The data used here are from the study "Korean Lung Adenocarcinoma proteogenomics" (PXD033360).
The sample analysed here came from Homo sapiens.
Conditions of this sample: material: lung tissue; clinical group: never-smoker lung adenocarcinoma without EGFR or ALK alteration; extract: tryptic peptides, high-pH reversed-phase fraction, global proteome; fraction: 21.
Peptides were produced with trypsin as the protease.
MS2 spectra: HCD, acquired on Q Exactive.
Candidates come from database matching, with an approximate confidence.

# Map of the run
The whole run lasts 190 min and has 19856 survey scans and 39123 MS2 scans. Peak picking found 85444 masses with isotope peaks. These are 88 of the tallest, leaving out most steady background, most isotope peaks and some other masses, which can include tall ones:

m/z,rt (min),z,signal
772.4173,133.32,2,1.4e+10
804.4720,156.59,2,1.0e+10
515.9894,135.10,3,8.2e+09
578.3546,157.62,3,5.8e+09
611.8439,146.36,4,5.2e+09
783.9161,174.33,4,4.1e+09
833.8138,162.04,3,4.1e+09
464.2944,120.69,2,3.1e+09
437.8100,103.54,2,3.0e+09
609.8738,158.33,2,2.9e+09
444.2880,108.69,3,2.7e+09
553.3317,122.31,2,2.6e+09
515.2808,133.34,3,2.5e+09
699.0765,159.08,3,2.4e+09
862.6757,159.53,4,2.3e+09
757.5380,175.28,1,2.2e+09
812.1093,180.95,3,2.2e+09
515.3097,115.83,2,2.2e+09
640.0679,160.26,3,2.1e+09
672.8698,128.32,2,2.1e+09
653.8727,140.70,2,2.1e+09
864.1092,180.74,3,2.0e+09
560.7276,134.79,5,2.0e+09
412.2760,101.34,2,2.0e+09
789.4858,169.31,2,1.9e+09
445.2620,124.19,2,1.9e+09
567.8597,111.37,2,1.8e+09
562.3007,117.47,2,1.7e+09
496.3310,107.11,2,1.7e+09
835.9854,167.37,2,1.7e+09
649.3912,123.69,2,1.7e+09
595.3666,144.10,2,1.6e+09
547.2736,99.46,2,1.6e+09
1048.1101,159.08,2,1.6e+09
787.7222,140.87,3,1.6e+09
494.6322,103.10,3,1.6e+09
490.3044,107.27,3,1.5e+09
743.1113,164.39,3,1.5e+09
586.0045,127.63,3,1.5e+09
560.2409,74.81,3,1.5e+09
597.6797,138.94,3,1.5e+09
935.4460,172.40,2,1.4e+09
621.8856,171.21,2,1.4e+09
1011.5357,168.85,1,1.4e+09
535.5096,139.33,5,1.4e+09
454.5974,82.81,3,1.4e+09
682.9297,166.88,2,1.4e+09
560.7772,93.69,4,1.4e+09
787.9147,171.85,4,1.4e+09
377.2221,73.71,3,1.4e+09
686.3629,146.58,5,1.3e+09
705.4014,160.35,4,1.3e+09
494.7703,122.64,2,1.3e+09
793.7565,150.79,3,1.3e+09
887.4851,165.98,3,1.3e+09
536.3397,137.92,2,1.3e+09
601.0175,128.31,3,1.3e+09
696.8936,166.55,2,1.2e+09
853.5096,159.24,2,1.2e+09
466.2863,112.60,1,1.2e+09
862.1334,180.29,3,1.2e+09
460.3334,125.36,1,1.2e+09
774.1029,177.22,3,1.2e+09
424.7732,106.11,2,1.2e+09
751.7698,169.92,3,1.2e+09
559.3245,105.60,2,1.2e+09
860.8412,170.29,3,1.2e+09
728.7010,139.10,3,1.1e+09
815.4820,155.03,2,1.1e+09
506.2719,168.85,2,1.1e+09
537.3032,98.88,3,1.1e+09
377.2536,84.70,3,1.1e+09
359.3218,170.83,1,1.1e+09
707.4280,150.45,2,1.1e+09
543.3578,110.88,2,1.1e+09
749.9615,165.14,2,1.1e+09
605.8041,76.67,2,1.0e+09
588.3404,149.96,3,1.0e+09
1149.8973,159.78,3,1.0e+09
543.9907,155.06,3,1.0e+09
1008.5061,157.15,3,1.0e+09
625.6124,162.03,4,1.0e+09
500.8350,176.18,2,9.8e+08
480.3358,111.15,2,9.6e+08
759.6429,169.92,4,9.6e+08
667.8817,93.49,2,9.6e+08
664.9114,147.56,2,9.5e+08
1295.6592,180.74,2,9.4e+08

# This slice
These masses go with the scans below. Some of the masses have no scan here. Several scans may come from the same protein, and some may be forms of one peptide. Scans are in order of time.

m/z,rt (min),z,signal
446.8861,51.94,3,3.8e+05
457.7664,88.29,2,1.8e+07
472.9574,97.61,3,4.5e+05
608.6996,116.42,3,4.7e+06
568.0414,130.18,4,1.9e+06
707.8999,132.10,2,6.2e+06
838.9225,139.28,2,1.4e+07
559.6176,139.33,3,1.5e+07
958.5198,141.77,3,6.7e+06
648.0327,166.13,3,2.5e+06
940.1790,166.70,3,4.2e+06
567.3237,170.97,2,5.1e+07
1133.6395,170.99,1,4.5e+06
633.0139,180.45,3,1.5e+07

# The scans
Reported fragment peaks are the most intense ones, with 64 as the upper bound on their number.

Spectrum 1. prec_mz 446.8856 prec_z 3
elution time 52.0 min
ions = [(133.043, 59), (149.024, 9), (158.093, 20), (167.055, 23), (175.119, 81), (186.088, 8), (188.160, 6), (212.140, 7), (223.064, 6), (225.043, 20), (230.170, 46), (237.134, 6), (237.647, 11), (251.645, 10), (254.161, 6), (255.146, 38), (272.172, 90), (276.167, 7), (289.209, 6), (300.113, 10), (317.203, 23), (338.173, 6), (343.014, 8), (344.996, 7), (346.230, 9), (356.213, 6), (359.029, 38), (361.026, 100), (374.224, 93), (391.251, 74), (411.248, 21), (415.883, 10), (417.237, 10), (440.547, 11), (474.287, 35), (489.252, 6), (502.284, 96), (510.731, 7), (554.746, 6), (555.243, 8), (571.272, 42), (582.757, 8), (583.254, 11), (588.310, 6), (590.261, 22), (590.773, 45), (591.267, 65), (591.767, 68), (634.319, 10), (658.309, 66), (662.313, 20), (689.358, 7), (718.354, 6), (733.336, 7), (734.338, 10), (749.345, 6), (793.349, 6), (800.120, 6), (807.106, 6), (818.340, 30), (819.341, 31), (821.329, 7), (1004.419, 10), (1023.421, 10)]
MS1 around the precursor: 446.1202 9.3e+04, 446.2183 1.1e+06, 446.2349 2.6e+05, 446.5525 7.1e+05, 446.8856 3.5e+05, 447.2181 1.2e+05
Peptide: (+229.16)-SGQC(+57.02)SC(+57.02)RPR with an M+2 precursor (almost certain, 99%)
Source protein: Laminin subunit alpha-5 (LAMA5, O15230)
Assigned peaks: 133.04 = Imm-C(cam), 158.09 = y_1-NH3, 175.12 = y_1, 186.09 = internal GQ, 230.17 = cleaved tag, 254.16 = y_2-H2O, 255.15 = y_2-NH3, 272.17 = y_2, 289.21 = a_1, 317.20 = b_1, 338.17 = y_5^2, 346.23 = a_2, 356.21 = b_2-H2O, 374.22 = b_2, 411.25 = y_3-NH3, 440.55 = precursor-NH3^3, 474.29 = a_3, 502.28 = b_3, 510.73 = y_8^2, 571.27 = y_4-NH3, 588.31 = y_4, 634.32 = a_4, 658.31 = y_5-NH3, 662.31 = b_4, 749.35 = b_5, 818.34 = y_6-NH3, 819.34 = y_6-NH3 13C

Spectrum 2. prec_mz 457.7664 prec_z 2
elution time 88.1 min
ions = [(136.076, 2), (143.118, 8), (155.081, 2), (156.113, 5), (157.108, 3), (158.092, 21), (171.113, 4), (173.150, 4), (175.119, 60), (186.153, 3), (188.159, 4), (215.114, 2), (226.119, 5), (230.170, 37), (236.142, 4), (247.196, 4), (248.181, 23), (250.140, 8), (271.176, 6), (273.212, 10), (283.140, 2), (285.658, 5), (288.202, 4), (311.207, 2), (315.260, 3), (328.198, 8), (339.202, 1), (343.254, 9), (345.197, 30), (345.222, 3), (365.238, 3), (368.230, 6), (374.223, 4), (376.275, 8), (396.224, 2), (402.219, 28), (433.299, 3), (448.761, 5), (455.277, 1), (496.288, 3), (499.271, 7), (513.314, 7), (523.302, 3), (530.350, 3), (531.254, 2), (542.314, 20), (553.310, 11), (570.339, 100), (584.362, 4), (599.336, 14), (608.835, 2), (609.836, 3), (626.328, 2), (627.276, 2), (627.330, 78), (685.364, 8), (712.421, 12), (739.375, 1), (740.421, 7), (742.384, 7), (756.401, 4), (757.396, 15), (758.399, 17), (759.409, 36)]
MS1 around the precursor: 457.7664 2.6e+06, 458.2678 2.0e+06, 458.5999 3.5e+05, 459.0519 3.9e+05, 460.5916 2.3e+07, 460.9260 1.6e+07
Peptide: (+229.16)-DGPAGLR (almost certain, 99%)
Source protein: Collagen alpha-1(XI) chain (COL11A1, P12107) (or a close relative)
Assigned peaks: 143.12 = internal GL-CO, 155.08 = internal GP, 157.11 = y_1-H2O, 158.09 = y_1-NH3, 171.11 = internal GL, 175.12 = y_1, 226.12 = internal GPA, 230.17 = cleaved tag, 271.18 = y_2-NH3, 283.14 = internal GPAG, 288.20 = y_2, 328.20 = y_3-NH3, 339.20 = internal PAGL, 345.20 = b_1, 345.22 = y_3, 374.22 = a_2, 402.22 = b_2, 448.76 = precursor-H2O^2, 496.29 = y_5-NH3, 499.27 = b_3, 513.31 = y_5, 553.31 = y_6-NH3, 570.34 = y_6, 599.34 = a_5, 627.33 = b_5, 712.42 = a_6, 740.42 = b_6

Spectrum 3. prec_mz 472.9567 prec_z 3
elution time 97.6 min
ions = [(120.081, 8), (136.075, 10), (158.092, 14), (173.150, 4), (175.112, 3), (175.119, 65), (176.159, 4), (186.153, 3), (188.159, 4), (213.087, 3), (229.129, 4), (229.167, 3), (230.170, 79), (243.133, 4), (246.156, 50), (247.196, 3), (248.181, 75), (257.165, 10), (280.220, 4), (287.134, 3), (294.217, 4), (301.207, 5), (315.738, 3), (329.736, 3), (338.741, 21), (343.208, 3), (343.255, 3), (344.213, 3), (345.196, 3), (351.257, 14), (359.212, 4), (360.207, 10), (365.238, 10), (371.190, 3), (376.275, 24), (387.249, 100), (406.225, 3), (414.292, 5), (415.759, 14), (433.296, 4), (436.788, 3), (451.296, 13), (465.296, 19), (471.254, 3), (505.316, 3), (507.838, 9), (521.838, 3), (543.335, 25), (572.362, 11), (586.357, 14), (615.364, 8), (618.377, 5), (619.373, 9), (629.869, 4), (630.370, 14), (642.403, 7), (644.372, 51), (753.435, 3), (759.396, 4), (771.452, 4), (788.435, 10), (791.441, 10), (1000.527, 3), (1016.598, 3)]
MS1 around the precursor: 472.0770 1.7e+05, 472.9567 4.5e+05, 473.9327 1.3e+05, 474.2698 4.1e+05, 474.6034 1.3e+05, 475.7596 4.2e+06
Peptide: (+229.16)-K(+229.16)AN(+0.98)GVLEAR (almost certain, 99%)
Source protein: Isoform 3 of Choline transporter-like protein 2 (SLC44A2, Q8IWA5-3) (or a close relative)
Assigned peaks: 158.09 = y_1-NH3, 175.12 = y_1, 229.13 = y_2-NH3, 230.17 = cleaved tag, 243.13 = internal LE, 246.16 = y_2, 294.22 = b_1^2, 329.74 = b_2^2, 387.25 = b_3^2, 415.76 = b_4^2, 465.30 = b_5^2, 471.25 = y_4-NH3, 521.84 = b_6^2, 586.36 = b_7^2, 644.37 = y_6, 759.40 = y_7

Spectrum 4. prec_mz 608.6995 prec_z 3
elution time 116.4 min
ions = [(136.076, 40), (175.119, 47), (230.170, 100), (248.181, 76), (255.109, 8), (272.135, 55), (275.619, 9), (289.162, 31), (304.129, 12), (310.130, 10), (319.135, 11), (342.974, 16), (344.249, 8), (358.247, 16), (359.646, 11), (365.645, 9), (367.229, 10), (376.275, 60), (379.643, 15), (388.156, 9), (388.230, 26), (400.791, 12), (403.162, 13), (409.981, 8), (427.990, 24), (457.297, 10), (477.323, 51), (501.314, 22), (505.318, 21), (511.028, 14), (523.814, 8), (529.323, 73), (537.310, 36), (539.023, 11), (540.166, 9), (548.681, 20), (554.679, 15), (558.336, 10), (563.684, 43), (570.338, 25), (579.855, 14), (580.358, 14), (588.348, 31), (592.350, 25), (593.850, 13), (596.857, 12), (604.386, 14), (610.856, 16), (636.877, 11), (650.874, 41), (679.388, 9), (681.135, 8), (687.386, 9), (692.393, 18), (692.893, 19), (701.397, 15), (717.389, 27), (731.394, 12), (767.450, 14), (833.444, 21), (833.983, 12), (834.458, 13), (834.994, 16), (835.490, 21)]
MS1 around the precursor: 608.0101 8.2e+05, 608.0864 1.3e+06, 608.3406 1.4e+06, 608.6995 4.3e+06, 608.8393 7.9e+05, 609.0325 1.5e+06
Peptide: (+229.16)-K(+229.16)QINDYVEK(+229.16) (almost certain, 99%)
Source protein: Alpha-1-antitrypsin (SERPINA1, P01009)
Assigned peaks: 136.08 = Imm-Y, 230.17 = cleaved tag, 358.25 = b_2^2, 376.28 = y_1, 505.32 = y_2, 529.32 = b_5^2, 604.39 = y_3, 610.86 = b_6^2, 767.45 = y_4

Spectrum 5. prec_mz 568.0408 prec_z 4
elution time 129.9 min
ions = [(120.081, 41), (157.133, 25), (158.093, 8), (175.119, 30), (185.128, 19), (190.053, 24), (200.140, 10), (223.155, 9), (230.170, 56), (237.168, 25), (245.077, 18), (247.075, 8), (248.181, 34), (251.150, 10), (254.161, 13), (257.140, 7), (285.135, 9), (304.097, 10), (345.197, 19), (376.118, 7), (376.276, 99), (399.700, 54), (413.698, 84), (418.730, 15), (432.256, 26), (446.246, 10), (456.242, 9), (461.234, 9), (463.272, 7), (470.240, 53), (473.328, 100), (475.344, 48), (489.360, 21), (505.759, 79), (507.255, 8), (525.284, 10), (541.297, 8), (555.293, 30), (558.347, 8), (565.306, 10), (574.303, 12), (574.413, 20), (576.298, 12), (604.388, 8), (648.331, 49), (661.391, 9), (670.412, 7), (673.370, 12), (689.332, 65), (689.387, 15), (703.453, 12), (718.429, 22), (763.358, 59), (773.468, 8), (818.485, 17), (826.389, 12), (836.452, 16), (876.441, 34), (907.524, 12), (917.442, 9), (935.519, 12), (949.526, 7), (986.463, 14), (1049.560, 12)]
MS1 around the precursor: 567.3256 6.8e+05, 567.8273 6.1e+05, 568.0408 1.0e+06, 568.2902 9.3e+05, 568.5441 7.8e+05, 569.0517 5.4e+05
Peptide: (+229.16)-DTQDHLAVFHLDSEASVR (almost certain, 99%)
Source protein: Laminin subunit alpha-5 (LAMA5, O15230)
Assigned peaks: 120.08 = Imm-F, 157.13 = internal LA-CO, 158.09 = y_1-NH3, 175.12 = y_1, 185.13 = internal LA, 223.16 = internal HL-CO, 230.17 = cleaved tag, 251.15 = internal HL, 257.14 = internal FH-CO, 285.14 = internal FH, 345.20 = b_1, 413.70 = b_5^2, 432.26 = y_4, 446.25 = b_2, 461.23 = b_6-H2O^2, 470.24 = b_6^2, 505.76 = b_7^2, 507.26 = y_9^2, 555.29 = b_8^2, 574.30 = b_3, 648.33 = y_6, 689.33 = b_4, 763.36 = y_7, 826.39 = b_5, 876.44 = y_8

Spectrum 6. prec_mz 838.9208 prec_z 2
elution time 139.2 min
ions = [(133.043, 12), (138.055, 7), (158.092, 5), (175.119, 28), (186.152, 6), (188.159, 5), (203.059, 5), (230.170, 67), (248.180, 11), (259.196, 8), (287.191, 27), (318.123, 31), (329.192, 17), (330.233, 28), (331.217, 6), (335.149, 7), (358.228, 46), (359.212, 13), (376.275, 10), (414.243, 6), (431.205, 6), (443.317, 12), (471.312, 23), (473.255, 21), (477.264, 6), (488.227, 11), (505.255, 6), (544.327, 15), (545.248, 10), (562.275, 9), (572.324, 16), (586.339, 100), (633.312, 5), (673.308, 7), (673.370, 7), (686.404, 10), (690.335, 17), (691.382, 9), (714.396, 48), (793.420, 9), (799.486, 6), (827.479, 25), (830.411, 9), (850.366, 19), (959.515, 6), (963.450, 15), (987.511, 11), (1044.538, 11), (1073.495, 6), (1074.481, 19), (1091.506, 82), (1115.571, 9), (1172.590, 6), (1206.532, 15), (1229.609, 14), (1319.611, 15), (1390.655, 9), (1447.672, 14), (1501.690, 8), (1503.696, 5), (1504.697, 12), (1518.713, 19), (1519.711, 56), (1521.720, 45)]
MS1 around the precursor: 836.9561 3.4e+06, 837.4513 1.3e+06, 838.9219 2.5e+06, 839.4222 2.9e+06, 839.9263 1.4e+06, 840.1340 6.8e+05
Peptide: (+229.16)-GALDQLC(+57.02)GAGGLC(+57.02)R (almost certain, 99%)
Source protein: Laminin subunit alpha-5 (LAMA5, O15230)
Assigned peaks: 133.04 = Imm-C(cam), 158.09 = y_1-NH3, 175.12 = y_1, 230.17 = cleaved tag, 259.20 = a_1, 287.19 = b_1, 318.12 = y_2-NH3, 330.23 = a_2, 335.15 = y_2, 358.23 = b_2, 431.21 = y_3-NH3, 443.32 = a_3, 471.31 = b_3, 488.23 = y_4-NH3, 505.26 = y_4, 545.25 = y_5-NH3, 562.28 = y_5, 586.34 = b_4, 633.31 = y_6, 673.31 = y_7-NH3, 686.40 = a_5, 690.34 = y_7, 714.40 = b_5, 799.49 = a_6, 827.48 = b_6, 830.41 = precursor-NH3^2, 850.37 = y_8, 959.52 = a_7, 963.45 = y_9, 987.51 = b_7, 1044.54 = b_8, 1074.48 = y_10-NH3, 1091.51 = y_10, 1115.57 = b_9, 1172.59 = b_10, 1206.53 = y_11, 1229.61 = b_11, 1319.61 = y_12, 1390.66 = y_13

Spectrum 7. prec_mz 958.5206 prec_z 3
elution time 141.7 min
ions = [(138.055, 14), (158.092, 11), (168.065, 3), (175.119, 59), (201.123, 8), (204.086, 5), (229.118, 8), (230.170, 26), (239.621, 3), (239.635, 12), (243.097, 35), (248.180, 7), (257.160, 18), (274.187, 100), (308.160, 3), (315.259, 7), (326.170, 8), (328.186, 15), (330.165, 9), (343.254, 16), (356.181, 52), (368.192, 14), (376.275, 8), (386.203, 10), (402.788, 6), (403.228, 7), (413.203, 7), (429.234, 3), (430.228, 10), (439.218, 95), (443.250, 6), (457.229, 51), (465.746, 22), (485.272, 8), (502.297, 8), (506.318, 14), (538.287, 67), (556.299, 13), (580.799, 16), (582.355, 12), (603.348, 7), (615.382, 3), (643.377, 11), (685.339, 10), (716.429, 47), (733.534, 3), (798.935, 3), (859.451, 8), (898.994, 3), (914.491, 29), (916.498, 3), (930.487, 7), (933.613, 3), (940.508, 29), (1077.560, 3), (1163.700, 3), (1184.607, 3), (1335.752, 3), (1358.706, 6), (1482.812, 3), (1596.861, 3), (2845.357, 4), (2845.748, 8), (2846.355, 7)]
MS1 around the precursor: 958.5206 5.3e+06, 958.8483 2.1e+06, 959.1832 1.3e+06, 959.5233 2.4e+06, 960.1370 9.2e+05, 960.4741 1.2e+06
Peptide: (+229.16)-LYHSEAFTVNFGDTEEAK(+229.16)K(+229.16) (highly likely, 90%)
Source protein: Alpha-1-antitrypsin (SERPINA1, P01009)
Assigned peaks: 230.17 = cleaved tag, 315.26 = a_1, 343.25 = b_1, 376.28 = y_1, 402.79 = y_3^2, 430.23 = b_5^2, 465.75 = b_6^2, 506.32 = b_2, 580.80 = b_8-H2O^2, 582.36 = y_6^2, 615.38 = a_3, 643.38 = b_3, 733.53 = y_2, 798.94 = y_10^2, 859.45 = b_5, 898.99 = y_12^2, 930.49 = b_6, 933.61 = y_4, 1077.56 = b_7, 1163.70 = y_6, 1184.61 = y_17^2, 1335.75 = y_8, 1482.81 = y_9, 1596.86 = y_10

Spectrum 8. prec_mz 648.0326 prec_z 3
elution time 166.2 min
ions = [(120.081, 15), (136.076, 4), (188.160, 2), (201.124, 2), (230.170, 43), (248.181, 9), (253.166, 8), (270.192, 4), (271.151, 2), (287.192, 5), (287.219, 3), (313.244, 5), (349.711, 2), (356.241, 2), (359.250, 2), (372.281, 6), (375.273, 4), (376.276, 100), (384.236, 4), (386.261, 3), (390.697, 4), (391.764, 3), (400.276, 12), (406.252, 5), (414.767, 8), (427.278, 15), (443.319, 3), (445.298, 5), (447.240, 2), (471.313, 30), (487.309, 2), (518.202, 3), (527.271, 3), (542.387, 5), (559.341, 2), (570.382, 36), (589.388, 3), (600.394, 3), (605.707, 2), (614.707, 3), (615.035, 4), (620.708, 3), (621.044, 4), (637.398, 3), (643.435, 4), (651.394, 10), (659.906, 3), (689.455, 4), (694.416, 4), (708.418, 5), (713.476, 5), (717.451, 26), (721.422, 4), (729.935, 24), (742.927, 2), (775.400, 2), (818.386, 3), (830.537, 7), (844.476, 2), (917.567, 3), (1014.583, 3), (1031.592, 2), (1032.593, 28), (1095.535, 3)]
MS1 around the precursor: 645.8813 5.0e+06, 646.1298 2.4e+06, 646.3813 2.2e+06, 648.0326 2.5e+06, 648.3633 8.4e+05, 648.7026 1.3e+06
Peptide: (+229.16)-GLAVFISDIRNC(+47.98)K(+229.16) (highly likely, 90%)
Source protein: AP-2 complex subunit alpha-1 (AP2A1, O95782) (or a close relative)
Assigned peaks: 120.08 = Imm-F, 201.12 = internal IS, 230.17 = cleaved tag, 270.19 = internal IR, 271.15 = internal RN, 287.19 = b_1, 359.25 = y_1-NH3, 372.28 = a_2, 376.28 = y_1, 384.24 = internal IRN, 390.70 = y_4-NH3^2, 400.28 = b_2, 443.32 = a_3, 447.24 = y_5-NH3^2, 471.31 = b_3, 527.27 = y_2, 542.39 = a_4, 570.38 = b_4, 651.39 = b_10^2, 689.46 = a_5, 708.42 = b_11^2, 717.45 = b_5, 775.40 = b_12-NH3^2, 830.54 = b_6, 917.57 = b_7, 1014.58 = b_8-H2O, 1032.59 = b_8, 1095.54 = y_7-NH3

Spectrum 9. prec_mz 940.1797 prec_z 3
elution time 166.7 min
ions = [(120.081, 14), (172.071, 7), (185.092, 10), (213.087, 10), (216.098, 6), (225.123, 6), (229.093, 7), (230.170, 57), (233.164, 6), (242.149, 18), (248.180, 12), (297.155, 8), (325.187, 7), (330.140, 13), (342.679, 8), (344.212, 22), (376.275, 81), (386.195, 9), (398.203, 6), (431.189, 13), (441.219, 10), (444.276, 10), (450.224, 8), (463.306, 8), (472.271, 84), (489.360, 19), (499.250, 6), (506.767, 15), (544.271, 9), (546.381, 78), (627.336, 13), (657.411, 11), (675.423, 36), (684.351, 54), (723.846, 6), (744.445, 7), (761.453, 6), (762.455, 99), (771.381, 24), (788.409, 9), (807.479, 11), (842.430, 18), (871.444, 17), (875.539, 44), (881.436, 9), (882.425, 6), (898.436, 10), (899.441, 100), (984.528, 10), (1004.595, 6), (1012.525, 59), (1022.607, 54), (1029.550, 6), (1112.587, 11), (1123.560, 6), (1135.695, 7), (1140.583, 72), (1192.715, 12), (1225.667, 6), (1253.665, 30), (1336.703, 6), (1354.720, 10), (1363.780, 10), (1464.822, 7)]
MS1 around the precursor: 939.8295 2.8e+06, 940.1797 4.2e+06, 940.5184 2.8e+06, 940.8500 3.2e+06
Peptide: (+229.16)-NQPDSQLQLTTGNGLFLSEGLK(+229.16) (almost certain, 99%)
Source protein: Alpha-1-antitrypsin (SERPINA1, P01009)
Assigned peaks: 120.08 = Imm-F, 172.07 = internal GN, 185.09 = internal PD-CO, 213.09 = internal PD, 216.10 = internal SQ, 229.09 = internal GNG, 230.17 = cleaved tag, 242.15 = internal QL, 330.14 = internal TGNG, 344.21 = b_1, 376.28 = y_1, 444.28 = a_2, 472.27 = b_2, 489.36 = y_2, 546.38 = y_3, 657.41 = y_4-H2O, 675.42 = y_4, 684.35 = b_4, 744.45 = y_5-H2O, 762.46 = y_5, 771.38 = b_5, 871.44 = a_6, 875.54 = y_6, 881.44 = b_6-H2O, 899.44 = b_6, 984.53 = a_7, 1004.60 = y_7-H2O, 1012.53 = b_7, 1022.61 = y_7, 1112.59 = a_8, 1123.56 = b_8-NH3, 1135.70 = y_8, 1140.58 = b_8, 1192.72 = y_9, 1225.67 = a_9, 1253.67 = b_9, 1336.70 = b_10-H2O, 1354.72 = b_10, 1363.78 = y_11, 1464.82 = y_12

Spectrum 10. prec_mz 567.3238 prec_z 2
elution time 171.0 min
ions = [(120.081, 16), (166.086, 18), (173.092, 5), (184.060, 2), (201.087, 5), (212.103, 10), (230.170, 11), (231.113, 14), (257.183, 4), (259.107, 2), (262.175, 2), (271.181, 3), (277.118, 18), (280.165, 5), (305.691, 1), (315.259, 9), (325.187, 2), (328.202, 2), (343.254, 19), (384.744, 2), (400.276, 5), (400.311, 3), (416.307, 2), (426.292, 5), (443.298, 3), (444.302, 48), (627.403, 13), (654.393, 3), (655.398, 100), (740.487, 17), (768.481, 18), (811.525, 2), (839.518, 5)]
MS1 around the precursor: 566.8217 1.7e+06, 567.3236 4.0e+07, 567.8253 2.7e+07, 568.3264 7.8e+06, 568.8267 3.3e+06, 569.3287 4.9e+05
Peptide: (+229.16)-ITPNLAEF (almost certain, 99%)
Source protein: Alpha-1-antitrypsin (SERPINA1, P01009)
Assigned peaks: 120.08 = Imm-F, 166.09 = y_1, 173.09 = internal AE-CO, 201.09 = internal AE, 212.10 = internal PN, 230.17 = cleaved tag, 277.12 = y_2-H2O, 315.26 = a_1, 325.19 = internal PNL, 343.25 = b_1, 416.31 = a_2, 426.29 = b_2-H2O, 444.30 = b_2, 627.40 = a_4, 655.40 = b_4, 740.49 = a_5, 768.48 = b_5, 811.53 = a_6, 839.52 = b_6

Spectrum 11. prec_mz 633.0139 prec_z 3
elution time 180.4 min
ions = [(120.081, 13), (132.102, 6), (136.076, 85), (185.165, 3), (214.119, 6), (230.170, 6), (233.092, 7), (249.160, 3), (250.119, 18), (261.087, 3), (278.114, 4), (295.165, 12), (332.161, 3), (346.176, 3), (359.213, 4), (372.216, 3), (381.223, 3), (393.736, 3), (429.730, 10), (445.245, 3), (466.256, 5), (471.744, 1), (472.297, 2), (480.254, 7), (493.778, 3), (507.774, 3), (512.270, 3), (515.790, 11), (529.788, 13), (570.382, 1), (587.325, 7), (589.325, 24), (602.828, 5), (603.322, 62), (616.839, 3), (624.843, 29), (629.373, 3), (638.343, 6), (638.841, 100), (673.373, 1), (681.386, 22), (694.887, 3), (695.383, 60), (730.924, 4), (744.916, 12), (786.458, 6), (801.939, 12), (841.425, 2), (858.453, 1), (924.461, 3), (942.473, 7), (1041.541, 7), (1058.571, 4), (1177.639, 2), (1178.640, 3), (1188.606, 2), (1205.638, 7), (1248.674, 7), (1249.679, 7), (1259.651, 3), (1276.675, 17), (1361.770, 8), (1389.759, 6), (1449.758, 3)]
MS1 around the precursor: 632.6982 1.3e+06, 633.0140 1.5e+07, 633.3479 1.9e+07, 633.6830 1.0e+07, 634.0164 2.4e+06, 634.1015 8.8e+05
Peptide: (+229.16)-ELDRDTVFALVNYI (almost certain, 99%)
Source protein: Alpha-1-antitrypsin (SERPINA1, P01009)
Assigned peaks: 120.08 = Imm-F, 132.10 = y_1, 136.08 = Imm-Y, 214.12 = internal VN, 230.17 = cleaved tag, 250.12 = internal NY-CO, 278.11 = internal NY, 295.17 = y_2, 359.21 = b_1, 372.22 = b_4^2, 429.73 = b_5^2, 471.74 = b_6-NH3^2, 472.30 = b_2, 480.25 = b_6^2, 529.79 = b_7^2, 587.33 = b_3, 603.32 = b_8^2, 638.84 = b_9^2, 695.38 = b_10^2, 744.92 = b_11^2, 801.94 = b_12^2, 841.43 = b_5-NH3, 858.45 = b_5, 942.47 = b_6-NH3, 1041.54 = b_7-NH3, 1058.57 = b_7, 1177.64 = a_8, 1178.64 = a_8 13C, 1188.61 = b_8-NH3, 1205.64 = b_8, 1248.67 = a_9, 1249.68 = a_9 13C, 1259.65 = b_9-NH3, 1276.68 = b_9, 1361.77 = a_10, 1389.76 = b_10

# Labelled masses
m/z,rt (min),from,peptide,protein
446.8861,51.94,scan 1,(+229.16)-SGQC(+57.02)SC(+57.02)RPR with an M+2 precursor,LAMA5
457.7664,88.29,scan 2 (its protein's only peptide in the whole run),(+229.16)-DGPAGLR,COL11A1 (or a close relative) (rests on one peptide)
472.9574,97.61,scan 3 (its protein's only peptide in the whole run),(+229.16)-K(+229.16)AN(+0.98)GVLEAR,SLC44A2 (or a close relative) (rests on one peptide)
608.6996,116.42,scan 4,(+229.16)-K(+229.16)QINDYVEK(+229.16),SERPINA1
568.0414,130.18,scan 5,(+229.16)-DTQDHLAVFHLDSEASVR,LAMA5
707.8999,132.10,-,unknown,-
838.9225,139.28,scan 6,(+229.16)-GALDQLC(+57.02)GAGGLC(+57.02)R,LAMA5
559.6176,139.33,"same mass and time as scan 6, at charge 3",(+229.16)-GALDQLC(+57.02)GAGGLC(+57.02)R,LAMA5
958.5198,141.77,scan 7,(+229.16)-LYHSEAFTVNFGDTEEAK(+229.16)K(+229.16),SERPINA1
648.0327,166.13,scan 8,(+229.16)-GLAVFISDIRNC(+47.98)K(+229.16),AP2A1 (or a close relative)
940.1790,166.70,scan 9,(+229.16)-NQPDSQLQLTTGNGLFLSEGLK(+229.16),SERPINA1
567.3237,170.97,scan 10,(+229.16)-ITPNLAEF,SERPINA1
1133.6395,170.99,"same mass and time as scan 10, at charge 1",(+229.16)-ITPNLAEF,SERPINA1
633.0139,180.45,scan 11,(+229.16)-ELDRDTVFALVNYI,SERPINA1

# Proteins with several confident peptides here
- Scans 1, 5 and 6: 3 peptides of Laminin subunit alpha-5 (LAMA5, O15230). These scans cover residues 638-651, 693-701 and 1157-1174 of its 3695 residues.
- Scans 4, 7, 9, 10 and 11: 5 peptides of Alpha-1-antitrypsin (SERPINA1, P01009). These scans cover residues 50-57, 128-149, 161-187 and 199-212 of its 418 residues.